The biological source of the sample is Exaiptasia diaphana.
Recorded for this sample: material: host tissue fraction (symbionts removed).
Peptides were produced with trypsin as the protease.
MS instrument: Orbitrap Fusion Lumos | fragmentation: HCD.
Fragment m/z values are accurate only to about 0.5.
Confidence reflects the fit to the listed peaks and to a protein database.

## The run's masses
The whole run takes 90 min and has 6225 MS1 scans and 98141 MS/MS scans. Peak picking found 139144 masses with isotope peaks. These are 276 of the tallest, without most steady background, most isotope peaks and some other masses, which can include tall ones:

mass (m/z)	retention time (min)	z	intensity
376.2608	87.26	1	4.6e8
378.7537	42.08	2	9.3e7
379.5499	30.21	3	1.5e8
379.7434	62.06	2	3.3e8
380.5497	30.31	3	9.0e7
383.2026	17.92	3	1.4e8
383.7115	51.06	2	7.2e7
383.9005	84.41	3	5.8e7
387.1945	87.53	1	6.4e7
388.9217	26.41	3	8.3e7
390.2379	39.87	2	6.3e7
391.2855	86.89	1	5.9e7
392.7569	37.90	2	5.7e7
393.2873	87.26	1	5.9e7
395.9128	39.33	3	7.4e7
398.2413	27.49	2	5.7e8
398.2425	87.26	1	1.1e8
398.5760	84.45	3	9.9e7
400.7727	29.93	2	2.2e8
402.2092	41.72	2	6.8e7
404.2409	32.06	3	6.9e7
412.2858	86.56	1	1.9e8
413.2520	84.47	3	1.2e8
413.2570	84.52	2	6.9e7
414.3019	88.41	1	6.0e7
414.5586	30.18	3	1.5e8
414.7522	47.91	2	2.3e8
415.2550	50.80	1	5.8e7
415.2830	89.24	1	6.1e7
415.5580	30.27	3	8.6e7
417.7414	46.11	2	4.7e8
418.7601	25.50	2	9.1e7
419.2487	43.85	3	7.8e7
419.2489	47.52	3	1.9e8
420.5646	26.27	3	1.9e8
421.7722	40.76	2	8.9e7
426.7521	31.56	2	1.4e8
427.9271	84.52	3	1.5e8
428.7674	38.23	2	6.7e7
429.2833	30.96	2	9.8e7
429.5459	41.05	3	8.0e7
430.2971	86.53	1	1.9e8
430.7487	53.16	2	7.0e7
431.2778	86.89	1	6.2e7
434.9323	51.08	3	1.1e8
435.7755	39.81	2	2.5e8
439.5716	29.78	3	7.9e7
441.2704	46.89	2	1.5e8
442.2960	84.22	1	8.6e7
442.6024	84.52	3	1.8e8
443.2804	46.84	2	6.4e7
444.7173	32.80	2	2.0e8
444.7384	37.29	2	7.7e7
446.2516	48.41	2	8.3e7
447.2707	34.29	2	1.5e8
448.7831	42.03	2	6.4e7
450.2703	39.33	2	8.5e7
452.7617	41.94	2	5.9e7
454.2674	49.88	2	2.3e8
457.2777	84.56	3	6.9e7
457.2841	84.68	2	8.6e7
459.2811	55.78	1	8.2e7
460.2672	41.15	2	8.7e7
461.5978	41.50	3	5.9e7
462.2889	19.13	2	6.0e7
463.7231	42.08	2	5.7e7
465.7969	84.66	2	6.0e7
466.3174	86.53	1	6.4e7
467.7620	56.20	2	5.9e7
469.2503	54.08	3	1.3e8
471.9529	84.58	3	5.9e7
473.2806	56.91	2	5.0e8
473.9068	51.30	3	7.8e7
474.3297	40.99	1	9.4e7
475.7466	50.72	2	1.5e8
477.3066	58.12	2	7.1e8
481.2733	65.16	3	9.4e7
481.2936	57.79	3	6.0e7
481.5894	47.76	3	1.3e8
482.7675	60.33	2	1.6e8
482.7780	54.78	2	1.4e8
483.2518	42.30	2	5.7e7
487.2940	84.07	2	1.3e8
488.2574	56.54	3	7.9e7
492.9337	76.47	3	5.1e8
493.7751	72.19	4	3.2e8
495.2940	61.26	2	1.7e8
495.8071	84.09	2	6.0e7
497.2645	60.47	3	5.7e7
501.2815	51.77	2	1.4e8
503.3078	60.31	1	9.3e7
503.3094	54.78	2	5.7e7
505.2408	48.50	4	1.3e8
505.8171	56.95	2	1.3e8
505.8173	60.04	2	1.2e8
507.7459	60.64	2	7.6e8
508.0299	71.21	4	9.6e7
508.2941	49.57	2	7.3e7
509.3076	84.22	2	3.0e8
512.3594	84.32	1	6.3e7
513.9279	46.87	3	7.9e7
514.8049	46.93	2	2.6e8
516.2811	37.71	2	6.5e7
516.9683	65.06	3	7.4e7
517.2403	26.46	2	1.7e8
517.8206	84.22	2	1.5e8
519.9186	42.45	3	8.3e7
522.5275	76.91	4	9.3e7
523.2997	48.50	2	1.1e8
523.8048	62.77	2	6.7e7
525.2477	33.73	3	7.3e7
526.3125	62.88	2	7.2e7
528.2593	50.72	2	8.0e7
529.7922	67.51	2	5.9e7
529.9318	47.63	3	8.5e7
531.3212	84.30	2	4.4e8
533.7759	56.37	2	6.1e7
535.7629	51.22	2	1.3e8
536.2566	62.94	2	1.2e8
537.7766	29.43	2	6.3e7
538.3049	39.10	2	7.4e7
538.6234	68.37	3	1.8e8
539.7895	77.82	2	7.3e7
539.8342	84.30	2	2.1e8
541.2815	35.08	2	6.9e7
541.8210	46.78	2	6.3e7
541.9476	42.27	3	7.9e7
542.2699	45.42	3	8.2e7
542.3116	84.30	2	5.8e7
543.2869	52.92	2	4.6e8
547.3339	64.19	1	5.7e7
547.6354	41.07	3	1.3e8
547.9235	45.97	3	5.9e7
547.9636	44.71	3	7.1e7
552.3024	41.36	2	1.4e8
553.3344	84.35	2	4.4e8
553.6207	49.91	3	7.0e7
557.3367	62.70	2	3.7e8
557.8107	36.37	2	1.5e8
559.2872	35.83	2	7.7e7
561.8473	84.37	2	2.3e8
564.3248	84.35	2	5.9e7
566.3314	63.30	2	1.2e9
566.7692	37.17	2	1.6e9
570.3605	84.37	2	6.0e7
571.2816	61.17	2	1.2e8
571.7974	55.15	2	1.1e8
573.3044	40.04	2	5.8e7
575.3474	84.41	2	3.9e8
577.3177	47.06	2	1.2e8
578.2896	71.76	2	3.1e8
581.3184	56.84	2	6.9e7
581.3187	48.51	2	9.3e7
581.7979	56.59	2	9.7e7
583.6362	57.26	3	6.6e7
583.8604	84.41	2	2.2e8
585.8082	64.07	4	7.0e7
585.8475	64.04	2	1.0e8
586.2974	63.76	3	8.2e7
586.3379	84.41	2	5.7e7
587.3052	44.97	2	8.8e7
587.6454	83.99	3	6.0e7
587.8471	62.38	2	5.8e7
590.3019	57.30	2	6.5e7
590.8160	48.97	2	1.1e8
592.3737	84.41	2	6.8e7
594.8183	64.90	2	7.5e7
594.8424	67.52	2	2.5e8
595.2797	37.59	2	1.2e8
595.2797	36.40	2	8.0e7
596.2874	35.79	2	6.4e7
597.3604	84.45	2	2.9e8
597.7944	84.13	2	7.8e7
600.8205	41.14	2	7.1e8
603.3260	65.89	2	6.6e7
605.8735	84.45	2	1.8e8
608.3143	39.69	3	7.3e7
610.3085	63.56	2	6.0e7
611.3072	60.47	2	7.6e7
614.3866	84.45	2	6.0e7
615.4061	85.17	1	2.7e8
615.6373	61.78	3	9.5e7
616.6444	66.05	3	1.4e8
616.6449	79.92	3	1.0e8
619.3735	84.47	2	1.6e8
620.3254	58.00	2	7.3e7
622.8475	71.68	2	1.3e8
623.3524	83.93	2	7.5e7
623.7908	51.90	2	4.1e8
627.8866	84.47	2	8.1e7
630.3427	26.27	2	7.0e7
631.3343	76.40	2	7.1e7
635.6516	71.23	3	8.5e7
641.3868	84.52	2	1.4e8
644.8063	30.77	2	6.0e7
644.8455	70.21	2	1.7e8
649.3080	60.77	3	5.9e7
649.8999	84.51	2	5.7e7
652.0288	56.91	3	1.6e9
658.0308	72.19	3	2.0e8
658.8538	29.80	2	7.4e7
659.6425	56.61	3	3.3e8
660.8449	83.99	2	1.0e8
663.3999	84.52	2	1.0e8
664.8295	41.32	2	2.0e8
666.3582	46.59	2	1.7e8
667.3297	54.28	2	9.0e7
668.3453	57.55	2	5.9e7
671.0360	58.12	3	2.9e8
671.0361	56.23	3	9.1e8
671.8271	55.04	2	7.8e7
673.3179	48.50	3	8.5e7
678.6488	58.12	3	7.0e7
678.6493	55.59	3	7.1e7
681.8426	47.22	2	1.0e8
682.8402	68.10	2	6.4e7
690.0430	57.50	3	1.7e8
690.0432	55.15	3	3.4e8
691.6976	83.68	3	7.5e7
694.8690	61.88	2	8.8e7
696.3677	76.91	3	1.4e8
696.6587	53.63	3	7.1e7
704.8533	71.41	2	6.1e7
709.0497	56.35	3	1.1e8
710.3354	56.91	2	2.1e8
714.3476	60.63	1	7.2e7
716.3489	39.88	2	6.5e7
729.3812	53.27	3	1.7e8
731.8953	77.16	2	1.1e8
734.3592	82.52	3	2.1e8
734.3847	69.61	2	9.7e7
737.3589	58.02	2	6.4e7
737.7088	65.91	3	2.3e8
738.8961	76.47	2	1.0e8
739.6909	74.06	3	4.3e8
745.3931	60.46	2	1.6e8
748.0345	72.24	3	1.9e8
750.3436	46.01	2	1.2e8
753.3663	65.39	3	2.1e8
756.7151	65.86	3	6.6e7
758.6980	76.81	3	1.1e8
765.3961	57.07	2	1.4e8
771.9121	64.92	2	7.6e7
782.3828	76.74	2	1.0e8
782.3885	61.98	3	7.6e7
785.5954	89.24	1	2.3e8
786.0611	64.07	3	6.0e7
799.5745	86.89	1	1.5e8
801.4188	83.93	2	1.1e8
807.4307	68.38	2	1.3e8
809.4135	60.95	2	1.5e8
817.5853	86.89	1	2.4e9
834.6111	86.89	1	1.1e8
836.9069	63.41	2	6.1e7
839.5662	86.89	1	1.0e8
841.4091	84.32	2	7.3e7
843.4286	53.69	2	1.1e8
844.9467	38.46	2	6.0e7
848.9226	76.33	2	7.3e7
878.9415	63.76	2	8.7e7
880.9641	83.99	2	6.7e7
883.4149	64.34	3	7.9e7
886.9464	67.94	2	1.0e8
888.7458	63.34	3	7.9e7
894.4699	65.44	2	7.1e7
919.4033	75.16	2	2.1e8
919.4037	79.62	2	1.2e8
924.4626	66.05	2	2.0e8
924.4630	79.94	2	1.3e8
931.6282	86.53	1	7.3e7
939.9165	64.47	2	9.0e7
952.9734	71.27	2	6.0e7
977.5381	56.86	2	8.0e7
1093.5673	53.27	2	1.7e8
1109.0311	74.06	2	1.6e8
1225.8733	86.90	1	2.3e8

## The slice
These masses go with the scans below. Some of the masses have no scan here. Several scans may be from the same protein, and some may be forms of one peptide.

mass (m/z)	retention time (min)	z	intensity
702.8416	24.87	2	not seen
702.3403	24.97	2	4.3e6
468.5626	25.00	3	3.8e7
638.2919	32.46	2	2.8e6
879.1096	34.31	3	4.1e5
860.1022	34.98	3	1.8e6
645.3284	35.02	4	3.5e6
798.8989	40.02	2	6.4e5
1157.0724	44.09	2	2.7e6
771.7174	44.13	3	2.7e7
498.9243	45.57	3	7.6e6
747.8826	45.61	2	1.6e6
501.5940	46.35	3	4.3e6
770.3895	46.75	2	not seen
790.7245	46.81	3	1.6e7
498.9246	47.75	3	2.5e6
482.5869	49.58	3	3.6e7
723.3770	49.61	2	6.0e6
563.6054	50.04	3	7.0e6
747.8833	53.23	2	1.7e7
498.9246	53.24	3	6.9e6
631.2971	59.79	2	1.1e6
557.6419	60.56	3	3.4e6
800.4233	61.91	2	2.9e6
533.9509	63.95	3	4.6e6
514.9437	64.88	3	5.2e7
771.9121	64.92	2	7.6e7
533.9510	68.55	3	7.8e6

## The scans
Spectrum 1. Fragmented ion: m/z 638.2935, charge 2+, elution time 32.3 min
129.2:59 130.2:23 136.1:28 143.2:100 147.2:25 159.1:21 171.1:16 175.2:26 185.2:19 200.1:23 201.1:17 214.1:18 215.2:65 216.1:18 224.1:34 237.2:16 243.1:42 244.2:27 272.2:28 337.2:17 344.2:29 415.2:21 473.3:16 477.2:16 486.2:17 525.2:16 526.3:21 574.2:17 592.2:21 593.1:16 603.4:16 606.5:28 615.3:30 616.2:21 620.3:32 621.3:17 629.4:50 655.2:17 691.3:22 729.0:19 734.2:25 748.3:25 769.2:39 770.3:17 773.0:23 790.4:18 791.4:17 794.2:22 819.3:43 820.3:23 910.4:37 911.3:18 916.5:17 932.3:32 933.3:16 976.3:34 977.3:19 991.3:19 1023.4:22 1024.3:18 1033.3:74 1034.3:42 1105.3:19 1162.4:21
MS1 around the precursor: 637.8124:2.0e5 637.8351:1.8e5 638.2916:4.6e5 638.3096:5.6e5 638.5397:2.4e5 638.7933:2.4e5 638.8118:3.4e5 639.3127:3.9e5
Peaks accounted for: 147.2 (y1), 526.3 (y4), 655.2 (y5), 769.2 (y6), 932.3 (y7), 1033.3 (y8), 1162.4 (y9), 243.1 (b2), 344.2 (b3), 215.2 (a2), 629.4 (precursor-H2O^2), 136.1 (imm. Y), 770.3 (y6 isotope), 933.3 (y7 isotope), 1034.3 (y8 isotope)
Putative peptide: LETYNETYDK
ID confidence: 0.99
Lower-ranked matches: none in contention

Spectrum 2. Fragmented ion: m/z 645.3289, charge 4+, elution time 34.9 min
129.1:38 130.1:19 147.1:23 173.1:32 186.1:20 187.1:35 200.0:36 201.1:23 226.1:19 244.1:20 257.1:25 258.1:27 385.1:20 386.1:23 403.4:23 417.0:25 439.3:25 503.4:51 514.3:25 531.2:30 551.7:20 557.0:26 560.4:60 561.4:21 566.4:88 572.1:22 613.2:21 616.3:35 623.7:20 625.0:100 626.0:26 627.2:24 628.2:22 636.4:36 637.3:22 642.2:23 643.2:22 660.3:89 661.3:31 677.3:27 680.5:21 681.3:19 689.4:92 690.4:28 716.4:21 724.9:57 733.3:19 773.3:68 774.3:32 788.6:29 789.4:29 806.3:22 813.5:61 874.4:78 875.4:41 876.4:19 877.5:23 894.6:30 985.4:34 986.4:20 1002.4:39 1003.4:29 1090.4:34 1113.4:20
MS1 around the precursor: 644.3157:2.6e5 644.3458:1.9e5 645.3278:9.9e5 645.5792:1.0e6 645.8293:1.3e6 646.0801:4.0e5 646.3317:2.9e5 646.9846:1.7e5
Peaks accounted for: 147.1 (y1), 531.2 (y4), 660.3 (y5), 773.3 (y6), 874.4 (y7), 1002.4 (y8), 677.3 (b6), 806.3 (b7), 877.5 (b8), 439.3 (b8^2), 503.4 (b9^2), 625.0 (b11^2), 417.0 (b11^3), 689.4 (b12^2), 724.9 (b13^2), 129.1 (y1-H2O), 257.1 (y2-H2O), 258.1 (y2-NH3), 385.1 (y3-H2O), 386.1 (y3-NH3), 894.6 (b16-H2O^2), 560.4 (b10^2 or b5-H2O), 789.4 (b7-NH3 or b14^2), 661.3 (y5 isotope), 774.3 (y6 isotope), 875.4 (y7 isotope), 1003.4 (y8 isotope)
Putative peptide: HKIAQVEAQNEEAQQTIEQQQK
ID confidence: 0.99
Lower-ranked matches: none in contention

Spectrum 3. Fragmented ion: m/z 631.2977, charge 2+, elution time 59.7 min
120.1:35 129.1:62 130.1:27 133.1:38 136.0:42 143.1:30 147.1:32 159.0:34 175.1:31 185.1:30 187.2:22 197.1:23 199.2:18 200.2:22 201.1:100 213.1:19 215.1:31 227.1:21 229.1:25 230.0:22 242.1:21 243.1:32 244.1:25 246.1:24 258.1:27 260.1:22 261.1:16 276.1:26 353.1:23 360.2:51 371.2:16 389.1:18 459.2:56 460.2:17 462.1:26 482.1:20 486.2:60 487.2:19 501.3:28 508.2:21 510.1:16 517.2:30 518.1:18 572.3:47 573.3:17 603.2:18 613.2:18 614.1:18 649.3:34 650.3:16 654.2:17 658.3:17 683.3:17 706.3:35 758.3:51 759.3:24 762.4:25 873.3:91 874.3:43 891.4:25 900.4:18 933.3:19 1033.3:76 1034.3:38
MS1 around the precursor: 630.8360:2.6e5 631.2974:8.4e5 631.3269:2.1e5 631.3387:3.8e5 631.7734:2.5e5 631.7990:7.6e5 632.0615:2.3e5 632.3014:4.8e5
Peaks accounted for: 175.1 (y1), 246.1 (y2), 360.2 (y3), 459.2 (y4), 572.3 (y5), 758.3 (y6), 873.3 (y7), 1033.3 (y8), 517.2 (y8^2), 229.1 (b2), 389.1 (b3), 201.1 (a2), 460.2 (y4 isotope), 573.3 (y5 isotope), 759.3 (y6 isotope), 874.3 (y7 isotope), 1034.3 (y8 isotope)
Putative peptide: DLC[+57.0215]DE[+57.0215]LVNAR
ID confidence: 0.75
Lower-ranked matches: none in contention

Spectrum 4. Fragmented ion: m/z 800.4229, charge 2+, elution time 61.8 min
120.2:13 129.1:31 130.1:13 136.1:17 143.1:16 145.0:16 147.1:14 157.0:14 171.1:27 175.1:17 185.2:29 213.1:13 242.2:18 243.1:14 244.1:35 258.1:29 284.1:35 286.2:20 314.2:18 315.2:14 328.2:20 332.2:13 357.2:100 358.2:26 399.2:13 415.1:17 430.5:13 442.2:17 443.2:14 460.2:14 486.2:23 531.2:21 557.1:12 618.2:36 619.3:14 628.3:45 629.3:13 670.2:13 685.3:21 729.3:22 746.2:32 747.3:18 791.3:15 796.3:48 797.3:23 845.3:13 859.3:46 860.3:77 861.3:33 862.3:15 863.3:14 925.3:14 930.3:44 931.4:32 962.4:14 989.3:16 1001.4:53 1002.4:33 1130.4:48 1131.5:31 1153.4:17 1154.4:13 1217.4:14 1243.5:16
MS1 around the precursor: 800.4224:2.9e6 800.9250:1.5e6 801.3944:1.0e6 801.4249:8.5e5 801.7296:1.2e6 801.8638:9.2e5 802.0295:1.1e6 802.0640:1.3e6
Peaks accounted for: 147.1 (y1), 332.2 (y3), 460.2 (y4), 531.2 (y5), 618.2 (y6), 746.2 (y7), 859.3 (y8), 930.3 (y9), 1001.4 (y10), 1130.4 (y11), 1243.5 (y12), 171.1 (b1), 242.2 (b2), 357.2 (b3), 670.2 (b6), 129.1 (y1-H2O), 143.1 (a1), 442.2 (a4 or y4-H2O), 791.3 (precursor-H2O^2), 358.2 (b3 isotope), 619.3 (y6 isotope), 747.3 (y7 isotope), 931.4 (y9 isotope), 1002.4 (y10 isotope), 1131.5 (y11 isotope)
Putative peptide: [+57.0215]-IADLEAALQSAQNAK
ID confidence: 0.60
Lower-ranked matches: IAD[+57.0215]LEAALQSAQNAK 0.10
These differ only in where the modification sits.

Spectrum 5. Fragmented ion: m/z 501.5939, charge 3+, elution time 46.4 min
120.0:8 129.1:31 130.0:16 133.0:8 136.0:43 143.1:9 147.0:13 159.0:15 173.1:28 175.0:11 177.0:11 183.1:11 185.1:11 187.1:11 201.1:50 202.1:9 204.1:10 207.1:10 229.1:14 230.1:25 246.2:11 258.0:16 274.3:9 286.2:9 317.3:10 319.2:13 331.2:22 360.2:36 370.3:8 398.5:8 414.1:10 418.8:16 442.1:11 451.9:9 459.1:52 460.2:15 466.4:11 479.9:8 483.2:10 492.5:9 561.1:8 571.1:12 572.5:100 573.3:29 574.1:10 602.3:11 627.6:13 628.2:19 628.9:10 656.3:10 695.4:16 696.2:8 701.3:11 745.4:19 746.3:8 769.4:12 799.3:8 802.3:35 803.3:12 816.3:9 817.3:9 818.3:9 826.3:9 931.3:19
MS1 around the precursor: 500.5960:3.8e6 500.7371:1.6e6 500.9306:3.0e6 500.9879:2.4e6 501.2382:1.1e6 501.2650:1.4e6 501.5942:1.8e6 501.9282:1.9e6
Peaks accounted for: 175.0 (y1), 246.2 (y2), 360.2 (y3), 459.1 (y4), 230.1 (y4^2), 701.3 (y6), 816.3 (y7), 695.4 (y11^2), 414.1 (b3), 802.3 (b6), 931.3 (b7), 466.4 (b7^2), 572.5 (b9^2), 229.1 (y2-NH3), 442.1 (y4-NH3), 799.3 (y7-NH3), 479.9 (y8-H2O^2), 460.2 (y4 isotope), 803.3 (b6 isotope)
Putative peptide: IKD[+57.0215]LC[+57.0215]DELVNAR
ID confidence: 0.50
Lower-ranked matches: [+57.0215]-IKDLC[+57.0215]DELVNAR 0.15; IK[+57.0215]DLC[+57.0215]DELVNAR 0.05
These differ only in where the modification sits.

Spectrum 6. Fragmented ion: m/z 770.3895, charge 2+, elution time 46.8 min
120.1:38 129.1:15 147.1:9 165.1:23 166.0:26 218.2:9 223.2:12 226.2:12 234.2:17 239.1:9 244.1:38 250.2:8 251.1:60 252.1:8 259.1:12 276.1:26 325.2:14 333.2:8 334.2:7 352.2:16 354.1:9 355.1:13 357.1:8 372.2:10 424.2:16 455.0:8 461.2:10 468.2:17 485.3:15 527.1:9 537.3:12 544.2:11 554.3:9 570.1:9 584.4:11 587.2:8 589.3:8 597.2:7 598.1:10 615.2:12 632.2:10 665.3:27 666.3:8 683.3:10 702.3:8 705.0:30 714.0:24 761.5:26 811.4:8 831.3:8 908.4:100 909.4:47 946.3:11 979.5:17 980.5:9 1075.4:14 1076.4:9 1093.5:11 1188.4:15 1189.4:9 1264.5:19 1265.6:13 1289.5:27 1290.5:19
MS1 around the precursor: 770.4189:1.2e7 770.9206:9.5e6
Peaks accounted for: 147.1 (y1), 218.2 (y2), 461.2 (y4), 589.3 (y5), 702.3 (y6), 831.3 (y7), 946.3 (y8), 1075.4 (y9), 1188.4 (y10), 1289.5 (y11), 714.0 (y12^2), 251.1 (b2), 352.2 (b3), 597.2 (b10^2), 129.1 (y1-H2O), 705.0 (y12-H2O^2), 223.2 (a2), 761.5 (precursor-H2O^2), 1076.4 (y9 isotope), 1189.4 (y10 isotope), 1290.5 (y11 isotope)
Putative peptide: IHTLEDELQNEAK
ID confidence: 0.99
Lower-ranked matches: none in contention

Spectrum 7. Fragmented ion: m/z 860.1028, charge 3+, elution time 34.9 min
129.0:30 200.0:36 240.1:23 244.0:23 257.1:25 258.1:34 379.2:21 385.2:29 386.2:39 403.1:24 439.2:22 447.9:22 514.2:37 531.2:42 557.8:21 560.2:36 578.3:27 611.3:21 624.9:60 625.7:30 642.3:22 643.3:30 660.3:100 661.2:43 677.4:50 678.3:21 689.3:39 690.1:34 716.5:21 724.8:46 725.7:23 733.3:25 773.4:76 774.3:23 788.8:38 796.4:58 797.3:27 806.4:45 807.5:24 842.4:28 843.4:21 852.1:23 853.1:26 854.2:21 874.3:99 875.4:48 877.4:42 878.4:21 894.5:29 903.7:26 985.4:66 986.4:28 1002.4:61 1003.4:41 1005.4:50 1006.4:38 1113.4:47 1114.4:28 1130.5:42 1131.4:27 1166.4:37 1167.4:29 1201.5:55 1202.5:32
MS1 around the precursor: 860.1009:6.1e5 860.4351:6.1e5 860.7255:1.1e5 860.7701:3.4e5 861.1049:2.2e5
Same neutral mass as scan 2, in a different charge state and at about the same time. Recurring here: that scan's b11^2, b12^2, b13^2, y4, y5, y6, y7 and y8.
Peaks accounted for: 403.1 (y3), 531.2 (y4), 660.3 (y5), 773.4 (y6), 874.3 (y7), 1002.4 (y8), 1130.5 (y9), 1201.5 (y10), 379.2 (b3), 578.3 (b5), 677.4 (b6), 806.4 (b7), 877.4 (b8), 439.2 (b8^2), 1005.4 (b9), 624.9 (b11^2), 689.3 (b12^2), 724.8 (b13^2), 788.8 (b14^2), 853.1 (b15^2), 903.7 (b16^2), 129.0 (y1-H2O), 257.1 (y2-H2O), 385.2 (y3-H2O), 642.3 (y5-H2O), 842.4 (y14-H2O^2), 894.5 (b16-H2O^2), 560.2 (b10^2 or b5-H2O), 661.2 (y5 isotope), 678.3 (b6 isotope), 774.3 (y6 isotope), 807.5 (b7 isotope), 875.4 (y7 isotope), 878.4 (b8 isotope), 1003.4 (y8 isotope), 1006.4 (b9 isotope), 1131.4 (y9 isotope), 1202.5 (y10 isotope)
Putative peptide: HKIAQVEAQNEEAQQTIEQQQK
ID confidence: 0.99
Lower-ranked matches: none in contention

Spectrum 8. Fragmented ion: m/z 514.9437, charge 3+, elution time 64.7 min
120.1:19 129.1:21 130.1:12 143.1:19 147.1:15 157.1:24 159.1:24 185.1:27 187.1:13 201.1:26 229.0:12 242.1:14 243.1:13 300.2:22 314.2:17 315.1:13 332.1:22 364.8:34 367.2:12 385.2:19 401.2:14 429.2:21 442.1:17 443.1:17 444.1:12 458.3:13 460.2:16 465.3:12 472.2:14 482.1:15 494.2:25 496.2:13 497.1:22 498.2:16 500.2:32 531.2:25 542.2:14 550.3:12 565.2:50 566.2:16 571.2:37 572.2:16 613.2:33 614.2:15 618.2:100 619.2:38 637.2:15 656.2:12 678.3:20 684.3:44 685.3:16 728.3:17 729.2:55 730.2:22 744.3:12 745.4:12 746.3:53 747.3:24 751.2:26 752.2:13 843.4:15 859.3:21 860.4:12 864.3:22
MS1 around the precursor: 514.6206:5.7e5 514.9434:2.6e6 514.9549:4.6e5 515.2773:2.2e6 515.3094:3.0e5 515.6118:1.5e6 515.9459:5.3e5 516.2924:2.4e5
Peaks accounted for: 147.1 (y1), 332.1 (y3), 460.2 (y4), 531.2 (y5), 618.2 (y6), 746.3 (y7), 859.3 (y8), 185.1 (b2), 300.2 (b3), 542.2 (b5), 613.2 (b6), 684.3 (b7), 442.1 (y4-H2O), 443.1 (y4-NH3), 364.8 (y7-H2O^2), 385.2 (a4), 614.2 (b6 isotope), 619.2 (y6 isotope), 685.3 (b7 isotope), 747.3 (y7 isotope), 860.4 (y8 isotope)
Putative peptide: IADLEAALQSAQNAK
ID confidence: 0.99
Lower-ranked matches: none in contention

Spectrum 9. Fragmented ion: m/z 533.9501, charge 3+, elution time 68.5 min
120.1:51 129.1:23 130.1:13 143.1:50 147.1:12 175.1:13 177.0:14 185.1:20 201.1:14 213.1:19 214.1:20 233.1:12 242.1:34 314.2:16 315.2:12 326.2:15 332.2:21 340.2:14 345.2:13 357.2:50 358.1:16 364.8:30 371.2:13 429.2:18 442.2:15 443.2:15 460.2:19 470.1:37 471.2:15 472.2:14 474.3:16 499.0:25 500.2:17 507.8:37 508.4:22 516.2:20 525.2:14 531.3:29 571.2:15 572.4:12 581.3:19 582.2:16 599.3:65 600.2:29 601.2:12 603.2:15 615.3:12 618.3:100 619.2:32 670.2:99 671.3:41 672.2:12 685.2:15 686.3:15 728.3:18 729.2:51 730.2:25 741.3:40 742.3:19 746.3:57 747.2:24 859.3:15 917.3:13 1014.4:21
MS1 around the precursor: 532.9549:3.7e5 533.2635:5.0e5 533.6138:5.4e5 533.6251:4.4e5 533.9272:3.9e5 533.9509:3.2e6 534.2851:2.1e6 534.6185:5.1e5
Against scan 8, this peptide measures about 57.02 Da heavier. Recurring here: that scan's y1, y3, y4, y5, y6 and y7. Shifted by that mass: that scan's b2 to 242.1, b3 to 357.2, b5 to 599.3, b6 to 670.2, b7 to 741.3.
Peaks accounted for: 147.1 (y1), 332.2 (y3), 460.2 (y4), 531.3 (y5), 618.3 (y6), 746.3 (y7), 242.1 (b2), 357.2 (b3), 470.1 (b4), 599.3 (b5), 670.2 (b6), 741.3 (b7), 371.2 (b7^2), 129.1 (y1-H2O), 201.1 (y2-NH3), 314.2 (y3-H2O), 443.2 (y4-NH3), 581.3 (b5-H2O), 143.1 (a1), 214.1 (a2), 442.2 (y4-H2O or a4), 571.2 (b11^2 or a5), 358.1 (b3 isotope), 471.2 (b4 isotope), 619.2 (y6 isotope), 671.3 (b6 isotope), 742.3 (b7 isotope), 747.2 (y7 isotope)
Putative peptide: [+57.0215]-IADLEAALQSAQNAK
ID confidence: 0.65
Lower-ranked matches: IAD[+57.0215]LEAALQSAQNAK 0.10
These differ only in where the modification sits.

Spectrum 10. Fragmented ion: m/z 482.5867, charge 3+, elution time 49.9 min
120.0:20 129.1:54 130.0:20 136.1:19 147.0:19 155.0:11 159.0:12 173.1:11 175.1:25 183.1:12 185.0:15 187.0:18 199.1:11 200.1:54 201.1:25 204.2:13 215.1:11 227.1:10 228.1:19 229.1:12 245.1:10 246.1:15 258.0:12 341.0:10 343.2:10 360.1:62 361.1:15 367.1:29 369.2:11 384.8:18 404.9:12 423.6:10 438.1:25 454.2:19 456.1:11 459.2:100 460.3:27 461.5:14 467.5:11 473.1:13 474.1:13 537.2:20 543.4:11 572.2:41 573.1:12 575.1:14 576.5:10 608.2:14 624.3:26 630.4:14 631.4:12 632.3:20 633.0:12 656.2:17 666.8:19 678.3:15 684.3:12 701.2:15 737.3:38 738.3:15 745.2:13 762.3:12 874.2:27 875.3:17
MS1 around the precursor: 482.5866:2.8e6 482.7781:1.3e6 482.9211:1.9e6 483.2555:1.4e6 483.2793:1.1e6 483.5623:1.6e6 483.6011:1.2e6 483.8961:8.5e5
Peaks accounted for: 175.1 (y1), 246.1 (y2), 360.1 (y3), 459.2 (y4), 572.2 (y5), 666.8 (y11^2), 630.4 (b5), 745.2 (b6), 874.2 (b7), 228.1 (y2-H2O), 361.1 (y3 isotope), 460.3 (y4 isotope), 573.1 (y5 isotope), 875.3 (b7 isotope)
Putative peptide: IKDLC[+57.0215]DELVNAR
ID confidence: 0.99
Lower-ranked matches: none in contention

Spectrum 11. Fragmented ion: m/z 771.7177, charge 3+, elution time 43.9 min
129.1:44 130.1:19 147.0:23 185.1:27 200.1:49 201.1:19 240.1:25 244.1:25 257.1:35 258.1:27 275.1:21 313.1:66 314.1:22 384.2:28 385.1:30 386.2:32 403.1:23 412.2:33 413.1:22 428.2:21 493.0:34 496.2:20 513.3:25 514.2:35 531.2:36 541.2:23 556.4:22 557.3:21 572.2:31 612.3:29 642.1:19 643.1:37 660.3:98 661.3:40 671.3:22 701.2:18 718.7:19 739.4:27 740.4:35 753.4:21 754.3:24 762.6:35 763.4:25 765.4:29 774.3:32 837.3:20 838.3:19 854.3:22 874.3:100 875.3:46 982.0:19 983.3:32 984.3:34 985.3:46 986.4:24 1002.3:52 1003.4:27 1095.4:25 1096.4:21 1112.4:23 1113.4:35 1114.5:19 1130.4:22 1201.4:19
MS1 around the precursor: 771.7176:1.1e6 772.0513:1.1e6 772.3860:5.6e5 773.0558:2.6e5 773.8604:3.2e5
Compared with scan 2, the neutral mass is about 265.16 Da lighter. Recurring here: that scan's y1, y4, y5, y7 and y8. Moved by the same mass: scan 2's b6 to 412.2 (b4 here), b7 to 541.2 (b5 here), b8 to 612.3 (b6 here).
Peaks accounted for: 147.0 (y1), 275.1 (y2), 403.1 (y3), 531.2 (y4), 660.3 (y5), 874.3 (y7), 1002.3 (y8), 1130.4 (y9), 1201.4 (y10), 185.1 (b2), 313.1 (b3), 412.2 (b4), 541.2 (b5), 612.3 (b6), 740.4 (b7), 854.3 (b8), 983.3 (b9), 1112.4 (b10), 257.1 (y2-H2O), 385.1 (y3-H2O), 386.2 (y3-NH3), 837.3 (b8-NH3), 384.2 (a4), 513.3 (a5 or y4-H2O), 661.3 (y5 isotope), 875.3 (y7 isotope), 1003.4 (y8 isotope)
Putative peptide: IAQVEAQNEEAQQTIEQQQK
ID confidence: 0.99
Lower-ranked matches: none in contention

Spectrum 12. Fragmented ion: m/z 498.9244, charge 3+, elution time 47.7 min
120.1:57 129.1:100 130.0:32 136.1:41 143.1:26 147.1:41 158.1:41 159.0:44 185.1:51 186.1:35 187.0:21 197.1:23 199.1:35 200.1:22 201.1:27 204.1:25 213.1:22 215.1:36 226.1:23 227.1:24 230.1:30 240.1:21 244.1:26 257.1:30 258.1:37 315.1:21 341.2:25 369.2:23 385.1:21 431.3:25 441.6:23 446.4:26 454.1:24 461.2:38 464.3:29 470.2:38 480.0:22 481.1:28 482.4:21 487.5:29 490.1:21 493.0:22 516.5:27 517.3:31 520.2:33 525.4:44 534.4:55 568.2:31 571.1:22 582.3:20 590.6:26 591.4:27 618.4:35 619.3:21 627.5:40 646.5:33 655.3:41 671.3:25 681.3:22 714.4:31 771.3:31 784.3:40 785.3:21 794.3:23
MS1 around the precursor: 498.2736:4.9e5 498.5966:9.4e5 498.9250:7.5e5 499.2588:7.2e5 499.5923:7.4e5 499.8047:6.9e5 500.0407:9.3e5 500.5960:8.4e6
Peaks accounted for: 147.1 (y1), 568.2 (y4), 681.3 (y5), 341.2 (y5^2), 470.2 (y7^2), 534.4 (y8^2), 655.3 (y10^2), 315.1 (b3), 464.3 (b8^2), 618.4 (b10^2), 129.1 (y1-H2O), 158.1 (a2), 493.0 (precursor-H2O^3)
Putative peptide: NAELEQEIH[+57.0215]NLK
ID confidence: 0.55
Lower-ranked matches: none in contention

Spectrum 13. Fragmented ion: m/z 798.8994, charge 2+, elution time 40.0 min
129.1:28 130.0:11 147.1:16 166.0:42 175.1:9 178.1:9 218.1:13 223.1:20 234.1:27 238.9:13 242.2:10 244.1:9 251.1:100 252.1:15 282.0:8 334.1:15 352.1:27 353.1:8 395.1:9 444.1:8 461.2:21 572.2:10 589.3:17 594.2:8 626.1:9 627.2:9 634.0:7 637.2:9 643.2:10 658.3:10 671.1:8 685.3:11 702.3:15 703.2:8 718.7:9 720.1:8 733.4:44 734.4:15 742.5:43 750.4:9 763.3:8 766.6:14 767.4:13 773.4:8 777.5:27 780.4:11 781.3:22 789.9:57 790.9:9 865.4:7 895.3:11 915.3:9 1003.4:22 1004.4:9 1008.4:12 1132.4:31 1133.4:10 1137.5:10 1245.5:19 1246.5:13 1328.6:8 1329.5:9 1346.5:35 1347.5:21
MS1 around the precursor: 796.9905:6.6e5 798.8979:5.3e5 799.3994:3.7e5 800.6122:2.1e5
Against scan 6, the neutral mass is about 57.02 Da heavier. The peaks in common include that scan's b2, b3, y1, y2, y4, y5 and y6. Shifted by that mass, divided by the ion's charge: scan 6's y8 to 1003.4, y9 to 1132.4, y10 to 1245.5, y11 to 1346.5, y12^2 to 742.5.
Peaks accounted for: 147.1 (y1), 218.1 (y2), 461.2 (y4), 589.3 (y5), 702.3 (y6), 1003.4 (y8), 1132.4 (y9), 1245.5 (y10), 1346.5 (y11), 742.5 (y12^2), 251.1 (b2), 352.1 (b3), 594.2 (b5), 895.3 (b7), 1008.4 (b8), 444.1 (y4-NH3), 572.2 (y5-NH3), 685.3 (y6-NH3), 1328.6 (y11-H2O), 1329.5 (y11-NH3), 733.4 (y12-H2O^2), 234.1 (b2-NH3), 334.1 (b3-H2O), 223.1 (a2), 789.9 (precursor-H2O^2), 353.1 (b3 isotope), 703.2 (y6 isotope), 1004.4 (y8 isotope), 1133.4 (y9 isotope), 1246.5 (y10 isotope), 1347.5 (y11 isotope)
Putative peptide: IHTLED[+57.0215]ELQNEAK
ID confidence: 0.75
Lower-ranked matches: IHTLEDE[+57.0215]LQNEAK 0.10
These differ only in where the modification sits.

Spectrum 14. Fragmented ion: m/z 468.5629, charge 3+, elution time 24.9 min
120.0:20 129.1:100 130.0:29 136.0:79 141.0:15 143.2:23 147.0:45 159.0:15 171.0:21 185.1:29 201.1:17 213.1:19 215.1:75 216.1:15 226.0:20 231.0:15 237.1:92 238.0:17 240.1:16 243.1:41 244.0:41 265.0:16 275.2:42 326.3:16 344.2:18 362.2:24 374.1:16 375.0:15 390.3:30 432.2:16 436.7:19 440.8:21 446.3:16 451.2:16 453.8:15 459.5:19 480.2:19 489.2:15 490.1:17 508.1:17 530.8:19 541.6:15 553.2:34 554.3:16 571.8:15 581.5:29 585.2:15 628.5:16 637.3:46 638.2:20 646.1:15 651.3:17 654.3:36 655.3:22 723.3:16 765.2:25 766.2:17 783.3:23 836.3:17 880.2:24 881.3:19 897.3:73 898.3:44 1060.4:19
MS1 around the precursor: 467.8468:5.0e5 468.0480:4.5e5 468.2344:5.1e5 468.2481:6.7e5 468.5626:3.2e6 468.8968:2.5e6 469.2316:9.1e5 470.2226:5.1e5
Against scan 1, this peptide measures about 128.09 Da heavier. Shared peaks include that scan's b2, b3 and y1. Shifted by that mass: that scan's y4 to 654.3 (y5 here), y5 to 783.3 (y6 here), y6 to 897.3 (y7 here), y7 to 1060.4 (y8 here).
Peaks accounted for: 147.0 (y1), 275.2 (y2), 390.3 (y3), 553.2 (y4), 654.3 (y5), 783.3 (y6), 897.3 (y7), 1060.4 (y8), 530.8 (y8^2), 581.5 (y9^2), 646.1 (y10^2), 243.1 (b2), 344.2 (b3), 508.1 (b8^2), 129.1 (y1-H2O), 489.2 (b4-H2O), 215.1 (a2), 136.0 (imm. Y), 554.3 (y4 isotope), 898.3 (y7 isotope)
Putative peptide: LETYNETYDKK
ID confidence: 0.99
Lower-ranked matches: none in contention

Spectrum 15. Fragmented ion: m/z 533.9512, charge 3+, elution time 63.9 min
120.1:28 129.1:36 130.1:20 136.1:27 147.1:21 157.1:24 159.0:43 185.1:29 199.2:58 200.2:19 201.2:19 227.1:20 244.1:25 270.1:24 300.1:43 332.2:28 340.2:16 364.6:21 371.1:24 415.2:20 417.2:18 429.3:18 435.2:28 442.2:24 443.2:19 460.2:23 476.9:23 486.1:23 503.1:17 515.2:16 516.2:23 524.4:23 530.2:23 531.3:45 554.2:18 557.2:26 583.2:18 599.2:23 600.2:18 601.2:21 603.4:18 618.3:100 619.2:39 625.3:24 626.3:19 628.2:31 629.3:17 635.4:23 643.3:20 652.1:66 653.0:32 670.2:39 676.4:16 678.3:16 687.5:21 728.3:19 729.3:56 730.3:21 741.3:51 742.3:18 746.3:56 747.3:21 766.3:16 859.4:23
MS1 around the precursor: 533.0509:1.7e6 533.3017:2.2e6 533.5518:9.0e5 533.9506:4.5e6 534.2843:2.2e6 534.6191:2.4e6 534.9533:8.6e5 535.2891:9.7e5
Peaks accounted for: -
Putative peptide: no peptide assigned

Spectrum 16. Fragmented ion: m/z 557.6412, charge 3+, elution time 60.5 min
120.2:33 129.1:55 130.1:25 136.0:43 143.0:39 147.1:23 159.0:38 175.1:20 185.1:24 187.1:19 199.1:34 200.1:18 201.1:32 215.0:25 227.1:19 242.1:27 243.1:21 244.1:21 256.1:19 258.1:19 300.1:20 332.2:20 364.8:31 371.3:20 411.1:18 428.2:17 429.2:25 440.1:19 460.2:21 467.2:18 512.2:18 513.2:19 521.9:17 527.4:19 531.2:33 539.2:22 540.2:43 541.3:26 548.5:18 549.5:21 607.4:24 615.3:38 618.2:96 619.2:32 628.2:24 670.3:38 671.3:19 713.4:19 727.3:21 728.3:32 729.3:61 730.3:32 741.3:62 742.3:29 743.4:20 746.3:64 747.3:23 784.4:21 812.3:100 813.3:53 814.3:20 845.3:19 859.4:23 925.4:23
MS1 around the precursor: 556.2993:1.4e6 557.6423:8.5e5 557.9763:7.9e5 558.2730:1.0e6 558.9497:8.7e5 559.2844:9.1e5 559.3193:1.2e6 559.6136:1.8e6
Relative to scan 8, the neutral mass is about 128.09 Da heavier. Recurring here: scan 8's y1, y3, y4, y5, y6, y7 and y8. Moved by the same mass: that scan's b3 to 428.2 (b4 here), b6 to 741.3 (b7 here), b7 to 812.3 (b8 here).
Peaks accounted for: 147.1 (y1), 332.2 (y3), 460.2 (y4), 531.2 (y5), 618.2 (y6), 746.3 (y7), 859.4 (y8), 242.1 (b2), 428.2 (b4), 741.3 (b7), 371.3 (b7^2), 812.3 (b8), 925.4 (b9), 527.4 (b10^2), 727.3 (b14^2), 129.1 (y1-H2O), 411.1 (b4-NH3), 713.4 (a7), 670.3 (b13^2 or b6), 619.2 (y6 isotope), 742.3 (b7 isotope), 747.3 (y7 isotope), 813.3 (b8 isotope)
Putative peptide: KIADLEAALQSAQNAK
ID confidence: 0.99
Lower-ranked matches: none in contention

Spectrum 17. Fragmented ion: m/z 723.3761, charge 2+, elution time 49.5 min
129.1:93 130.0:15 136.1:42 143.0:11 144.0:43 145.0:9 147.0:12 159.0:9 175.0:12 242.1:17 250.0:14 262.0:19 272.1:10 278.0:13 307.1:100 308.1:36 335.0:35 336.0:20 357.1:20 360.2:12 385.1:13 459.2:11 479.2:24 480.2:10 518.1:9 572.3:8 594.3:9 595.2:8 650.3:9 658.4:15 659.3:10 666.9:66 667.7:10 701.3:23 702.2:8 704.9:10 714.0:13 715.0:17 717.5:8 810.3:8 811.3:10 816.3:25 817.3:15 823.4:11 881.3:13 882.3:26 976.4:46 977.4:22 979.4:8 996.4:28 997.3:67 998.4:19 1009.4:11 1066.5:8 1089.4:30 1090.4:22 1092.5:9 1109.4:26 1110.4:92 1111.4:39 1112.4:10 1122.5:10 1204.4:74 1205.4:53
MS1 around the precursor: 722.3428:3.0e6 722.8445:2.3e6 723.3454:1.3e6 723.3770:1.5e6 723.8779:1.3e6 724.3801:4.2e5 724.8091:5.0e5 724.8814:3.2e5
Same neutral mass as scan 10, in a different charge state and at about the same time. Recurring here: that scan's y1, y3, y4, y5 and y11^2.
Peaks accounted for: 175.0 (y1), 360.2 (y3), 459.2 (y4), 572.3 (y5), 701.3 (y6), 816.3 (y7), 976.4 (y8), 1089.4 (y9), 1204.4 (y10), 666.9 (y11^2), 242.1 (b2), 357.1 (b3), 702.2 (y6 isotope), 817.3 (y7 isotope), 977.4 (y8 isotope), 1090.4 (y9 isotope), 1205.4 (y10 isotope)
Putative peptide: IKDLC[+57.0215]DELVNAR
ID confidence: 0.99
Lower-ranked matches: none in contention

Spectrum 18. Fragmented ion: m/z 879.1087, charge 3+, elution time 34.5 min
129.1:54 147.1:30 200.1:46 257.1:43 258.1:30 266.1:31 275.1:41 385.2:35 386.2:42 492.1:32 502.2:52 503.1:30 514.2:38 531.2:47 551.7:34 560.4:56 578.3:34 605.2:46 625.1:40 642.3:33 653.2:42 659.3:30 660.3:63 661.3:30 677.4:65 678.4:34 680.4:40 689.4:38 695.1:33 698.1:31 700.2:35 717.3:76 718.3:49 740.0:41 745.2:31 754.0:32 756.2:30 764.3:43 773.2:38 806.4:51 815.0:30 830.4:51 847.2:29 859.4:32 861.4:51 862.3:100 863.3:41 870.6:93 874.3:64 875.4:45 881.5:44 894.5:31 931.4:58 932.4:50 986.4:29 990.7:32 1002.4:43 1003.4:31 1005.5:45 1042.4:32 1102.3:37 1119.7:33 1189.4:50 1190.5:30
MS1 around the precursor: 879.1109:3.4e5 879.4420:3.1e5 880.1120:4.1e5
Peaks accounted for: 147.1 (y1), 275.1 (y2), 531.2 (y4), 660.3 (y5), 874.3 (y7), 1002.4 (y8), 266.1 (b2), 578.3 (b5), 677.4 (b6), 806.4 (b7), 1005.5 (b9), 560.4 (b10^2), 653.2 (b11^2), 881.5 (b15^2), 129.1 (y1-H2O), 257.1 (y2-H2O), 385.2 (y3-H2O), 659.3 (b6-H2O or b17^3), 661.3 (y5 isotope), 678.4 (b6 isotope), 875.4 (y7 isotope), 1003.4 (y8 isotope)
Putative peptide: HKIAQVEAQNE[+57.0215]EAQQTIEQQQK
ID confidence: 0.35
Lower-ranked matches: HKIAQVEAQNEE[+57.0215]AQQTIEQQQK 0.20; HKIAQVEAQNEEAQQTIE[+57.0215]QQQK 0.10
These differ only in where the modification sits.

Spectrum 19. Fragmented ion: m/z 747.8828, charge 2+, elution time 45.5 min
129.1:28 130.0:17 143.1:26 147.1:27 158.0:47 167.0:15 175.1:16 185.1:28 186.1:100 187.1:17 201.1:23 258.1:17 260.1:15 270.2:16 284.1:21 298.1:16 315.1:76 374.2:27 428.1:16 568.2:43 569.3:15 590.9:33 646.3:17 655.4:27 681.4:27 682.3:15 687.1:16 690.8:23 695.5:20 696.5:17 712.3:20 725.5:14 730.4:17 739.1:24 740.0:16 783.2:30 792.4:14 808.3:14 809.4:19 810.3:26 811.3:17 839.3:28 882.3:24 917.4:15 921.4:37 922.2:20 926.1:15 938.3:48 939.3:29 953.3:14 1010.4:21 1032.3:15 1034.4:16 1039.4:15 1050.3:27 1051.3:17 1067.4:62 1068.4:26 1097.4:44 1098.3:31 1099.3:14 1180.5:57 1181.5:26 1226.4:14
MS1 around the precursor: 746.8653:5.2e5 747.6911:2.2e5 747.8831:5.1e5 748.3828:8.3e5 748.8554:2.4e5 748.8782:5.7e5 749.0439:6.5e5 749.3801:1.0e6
Peaks accounted for: 147.1 (y1), 260.1 (y2), 374.2 (y3), 568.2 (y4), 681.4 (y5), 810.3 (y6), 938.3 (y7), 1067.4 (y8), 1180.5 (y9), 590.9 (y9^2), 655.4 (y10^2), 690.8 (y11^2), 186.1 (b2), 315.1 (b3), 428.1 (b4), 129.1 (y1-H2O), 921.4 (y7-NH3), 298.1 (b3-NH3), 158.0 (a2), 739.1 (precursor-H2O^2), 569.3 (y4 isotope), 682.3 (y5 isotope), 922.2 (y7-NH3 isotope), 939.3 (y7 isotope), 1068.4 (y8 isotope), 1181.5 (y9 isotope)
Putative peptide: NAELEQEIH[+57.0215]NLK
ID confidence: 0.90
Lower-ranked matches: none in contention

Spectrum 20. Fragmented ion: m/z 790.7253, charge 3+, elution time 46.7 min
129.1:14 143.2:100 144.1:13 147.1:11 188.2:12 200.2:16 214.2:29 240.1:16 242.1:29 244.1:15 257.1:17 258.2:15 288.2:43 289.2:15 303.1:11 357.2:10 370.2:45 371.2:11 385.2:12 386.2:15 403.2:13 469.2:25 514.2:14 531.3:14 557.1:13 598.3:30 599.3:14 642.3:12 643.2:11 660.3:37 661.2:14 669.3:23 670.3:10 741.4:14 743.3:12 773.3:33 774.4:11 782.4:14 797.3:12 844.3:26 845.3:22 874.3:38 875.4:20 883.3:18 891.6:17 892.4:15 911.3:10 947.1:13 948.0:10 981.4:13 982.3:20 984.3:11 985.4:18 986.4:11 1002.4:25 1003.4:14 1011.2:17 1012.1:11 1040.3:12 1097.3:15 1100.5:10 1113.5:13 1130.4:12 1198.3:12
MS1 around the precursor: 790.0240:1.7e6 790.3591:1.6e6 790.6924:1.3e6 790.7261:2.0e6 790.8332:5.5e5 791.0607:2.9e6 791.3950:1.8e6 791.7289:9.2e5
Compared with scan 11, this peptide measures about 57.02 Da heavier. Shared peaks include that scan's y1, y3, y4, y5, y7, y8 and y9. Moved by the same mass: scan 11's b2 to 242.1, b3 to 370.2, b4 to 469.2, b5 to 598.3, b6 to 669.3.
Peaks accounted for: 147.1 (y1), 403.2 (y3), 531.3 (y4), 660.3 (y5), 773.3 (y6), 874.3 (y7), 1002.4 (y8), 1130.4 (y9), 1100.5 (y19^2), 242.1 (b2), 370.2 (b3), 469.2 (b4), 598.3 (b5), 669.3 (b6), 797.3 (b7), 257.1 (y2-H2O), 385.2 (y3-H2O), 386.2 (y3-NH3), 514.2 (y4-NH3), 642.3 (y5-H2O), 143.2 (a1), 214.2 (a2), 911.3 (b8 or b16-H2O^2), 371.2 (b3 isotope), 599.3 (b5 isotope), 661.2 (y5 isotope), 670.3 (b6 isotope), 774.4 (y6 isotope), 875.4 (y7 isotope), 1003.4 (y8 isotope)
Putative peptide: [+57.0215]-IAQVEAQNEEAQQTIEQQQK
ID confidence: 0.90
Lower-ranked matches: none in contention

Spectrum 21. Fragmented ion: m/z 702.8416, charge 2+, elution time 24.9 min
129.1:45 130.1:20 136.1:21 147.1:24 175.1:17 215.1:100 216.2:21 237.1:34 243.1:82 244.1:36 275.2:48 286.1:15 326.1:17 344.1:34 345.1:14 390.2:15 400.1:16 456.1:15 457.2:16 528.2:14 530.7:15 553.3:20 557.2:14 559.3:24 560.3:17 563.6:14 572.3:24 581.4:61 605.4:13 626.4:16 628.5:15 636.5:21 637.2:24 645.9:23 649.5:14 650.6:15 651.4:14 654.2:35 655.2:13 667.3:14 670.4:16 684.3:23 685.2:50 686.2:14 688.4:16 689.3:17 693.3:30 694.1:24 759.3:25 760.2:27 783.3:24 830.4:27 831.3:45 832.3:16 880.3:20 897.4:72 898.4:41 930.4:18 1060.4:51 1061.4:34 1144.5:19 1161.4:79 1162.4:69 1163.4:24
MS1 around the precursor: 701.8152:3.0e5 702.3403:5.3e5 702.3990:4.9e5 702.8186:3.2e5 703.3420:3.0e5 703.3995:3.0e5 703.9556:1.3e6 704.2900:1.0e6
Peaks accounted for: 147.1 (y1), 275.2 (y2), 390.2 (y3), 553.3 (y4), 654.2 (y5), 783.3 (y6), 897.4 (y7), 1060.4 (y8), 530.7 (y8^2), 1161.4 (y9), 581.4 (y9^2), 645.9 (y10^2), 243.1 (b2), 344.1 (b3), 129.1 (y1-H2O), 1144.5 (y9-NH3), 326.1 (b3-H2O), 215.1 (a2), 693.3 (precursor-H2O^2), 136.1 (imm. Y), 655.2 (y5 isotope), 898.4 (y7 isotope), 1061.4 (y8 isotope), 1162.4 (y9 isotope)
Putative peptide: LETYNETYDKK via the M+1 peak
ID confidence: 0.99
Lower-ranked matches: none in contention

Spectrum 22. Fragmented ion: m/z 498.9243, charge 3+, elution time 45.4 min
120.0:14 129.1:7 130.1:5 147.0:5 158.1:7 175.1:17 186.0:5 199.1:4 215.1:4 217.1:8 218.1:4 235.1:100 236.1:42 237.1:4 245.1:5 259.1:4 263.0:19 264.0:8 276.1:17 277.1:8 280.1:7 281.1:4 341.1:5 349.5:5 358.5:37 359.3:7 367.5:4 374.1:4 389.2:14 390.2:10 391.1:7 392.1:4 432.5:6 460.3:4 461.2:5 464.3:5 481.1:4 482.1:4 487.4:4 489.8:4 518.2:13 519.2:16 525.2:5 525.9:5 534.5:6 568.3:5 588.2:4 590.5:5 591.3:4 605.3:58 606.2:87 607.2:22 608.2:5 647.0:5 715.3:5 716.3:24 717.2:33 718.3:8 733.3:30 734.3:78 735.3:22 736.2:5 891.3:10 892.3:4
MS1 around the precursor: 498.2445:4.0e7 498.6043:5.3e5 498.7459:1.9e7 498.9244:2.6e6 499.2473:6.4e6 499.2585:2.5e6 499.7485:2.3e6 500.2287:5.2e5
Peaks accounted for: 147.0 (y1), 568.3 (y4), 534.5 (y8^2), 186.0 (b2), 129.1 (y1-H2O)
Putative peptide: NAELEQEIH[+57.0215]NLK
ID confidence: 0.35
Lower-ranked matches: none in contention

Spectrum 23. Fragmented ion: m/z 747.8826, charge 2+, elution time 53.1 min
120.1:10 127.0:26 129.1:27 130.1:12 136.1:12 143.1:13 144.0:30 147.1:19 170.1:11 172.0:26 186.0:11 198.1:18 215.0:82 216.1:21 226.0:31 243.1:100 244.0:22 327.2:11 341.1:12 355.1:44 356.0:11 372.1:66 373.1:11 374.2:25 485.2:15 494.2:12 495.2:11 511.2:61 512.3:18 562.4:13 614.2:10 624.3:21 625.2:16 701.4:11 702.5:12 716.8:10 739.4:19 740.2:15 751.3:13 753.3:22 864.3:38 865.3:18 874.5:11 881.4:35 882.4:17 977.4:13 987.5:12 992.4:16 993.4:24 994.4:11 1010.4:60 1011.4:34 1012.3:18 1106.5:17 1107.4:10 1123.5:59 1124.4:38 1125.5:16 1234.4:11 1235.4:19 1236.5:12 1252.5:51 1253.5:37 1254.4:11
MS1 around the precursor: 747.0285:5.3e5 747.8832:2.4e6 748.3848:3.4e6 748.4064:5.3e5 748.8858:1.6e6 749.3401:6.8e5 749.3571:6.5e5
Peaks accounted for: 147.1 (y1), 374.2 (y3), 511.2 (y4), 624.3 (y5), 753.3 (y6), 881.4 (y7), 1010.4 (y8), 1123.5 (y9), 562.4 (y9^2), 1252.5 (y10), 172.0 (b1), 243.1 (b2), 372.1 (b3), 485.2 (b4), 614.2 (b5), 1235.4 (b10), 129.1 (y1-H2O), 494.2 (y4-NH3), 992.4 (y8-H2O), 993.4 (y8-NH3), 1106.5 (y9-NH3), 226.0 (b2-NH3), 355.1 (b3-NH3), 144.0 (a1), 215.0 (a2), 356.0 (b3-NH3 isotope), 373.1 (b3 isotope), 512.3 (y4 isotope), 882.4 (y7 isotope), 994.4 (y8-NH3 isotope), 1011.4 (y8 isotope), 1107.4 (y9-NH3 isotope), 1124.4 (y9 isotope), 1236.5 (b10 isotope), 1253.5 (y10 isotope)
Putative peptide: [+57.0215]-NAELEQEIHNLK
ID confidence: 0.85
Lower-ranked matches: none in contention

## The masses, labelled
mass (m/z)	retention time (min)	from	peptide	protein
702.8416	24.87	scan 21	LETYNETYDKK via the M+1 peak	Uncharacterized protein (A0A913WWE5)
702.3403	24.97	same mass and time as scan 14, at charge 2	LETYNETYDKK	Uncharacterized protein (A0A913WWE5)
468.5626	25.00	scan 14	LETYNETYDKK	Uncharacterized protein (A0A913WWE5)
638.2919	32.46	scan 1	LETYNETYDK	Uncharacterized protein (A0A913WWE5)
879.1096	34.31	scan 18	HKIAQVEAQNE[+57.0215]EAQQTIEQQQK (only a guess)	Uncharacterized protein (A0A913WWE5), if the peptide is right
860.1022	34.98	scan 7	HKIAQVEAQNEEAQQTIEQQQK	Uncharacterized protein (A0A913WWE5)
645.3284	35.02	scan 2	HKIAQVEAQNEEAQQTIEQQQK	Uncharacterized protein (A0A913WWE5)
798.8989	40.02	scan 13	IHTLED[+57.0215]ELQNEAK (site uncertain)	Uncharacterized protein (A0A913WWE5)
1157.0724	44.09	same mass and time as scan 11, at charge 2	IAQVEAQNEEAQQTIEQQQK	Uncharacterized protein (A0A913WWE5)
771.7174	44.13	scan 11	IAQVEAQNEEAQQTIEQQQK	Uncharacterized protein (A0A913WWE5)
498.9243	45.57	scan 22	NAELEQEIH[+57.0215]NLK (only a guess)	Uncharacterized protein (A0A913WWE5), if the peptide is right
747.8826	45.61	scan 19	NAELEQEIH[+57.0215]NLK	Uncharacterized protein (A0A913WWE5)
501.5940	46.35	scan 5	IKD[+57.0215]LC[+57.0215]DELVNAR (only a guess)	Uncharacterized protein (A0A913WWE5), if the peptide is right
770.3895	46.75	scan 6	IHTLEDELQNEAK	Uncharacterized protein (A0A913WWE5)
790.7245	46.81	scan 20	[+57.0215]-IAQVEAQNEEAQQTIEQQQK	Uncharacterized protein (A0A913WWE5)
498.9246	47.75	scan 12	NAELEQEIH[+57.0215]NLK (uncertain)	Uncharacterized protein (A0A913WWE5), if the peptide is right
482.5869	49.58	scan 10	IKDLC[+57.0215]DELVNAR	Uncharacterized protein (A0A913WWE5)
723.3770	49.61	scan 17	IKDLC[+57.0215]DELVNAR	Uncharacterized protein (A0A913WWE5)
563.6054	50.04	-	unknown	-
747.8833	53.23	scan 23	[+57.0215]-NAELEQEIHNLK	Uncharacterized protein (A0A913WWE5)
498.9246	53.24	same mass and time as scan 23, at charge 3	[+57.0215]-NAELEQEIHNLK	Uncharacterized protein (A0A913WWE5)
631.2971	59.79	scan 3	DLC[+57.0215]DE[+57.0215]LVNAR (uncertain)	Uncharacterized protein (A0A913WWE5), if the peptide is right
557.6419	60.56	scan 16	KIADLEAALQSAQNAK	Uncharacterized protein (A0A913WWE5)
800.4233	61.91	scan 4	[+57.0215]-IADLEAALQSAQNAK (uncertain)	Uncharacterized protein (A0A913WWE5), if the peptide is right
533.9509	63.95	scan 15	unknown	-
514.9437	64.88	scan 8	IADLEAALQSAQNAK	Uncharacterized protein (A0A913WWE5)
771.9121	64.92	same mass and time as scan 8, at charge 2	IADLEAALQSAQNAK	Uncharacterized protein (A0A913WWE5)
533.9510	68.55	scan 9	[+57.0215]-IADLEAALQSAQNAK (uncertain)	Uncharacterized protein (A0A913WWE5), if the peptide is right

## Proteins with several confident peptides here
- Scans 1, 2, 6, 7, 8, 10, 11, 13, 14, 16, 17, 19, 20, 21 and 23: 9 peptides of Uncharacterized protein (A0A913WWE5). These scans cover residues 2132-2143, 2149-2193, 2201-2216 and 2230-2242 of its 2825 residues. Scans 3, 4, 5, 9, 12, 18 and 22 may belong here too.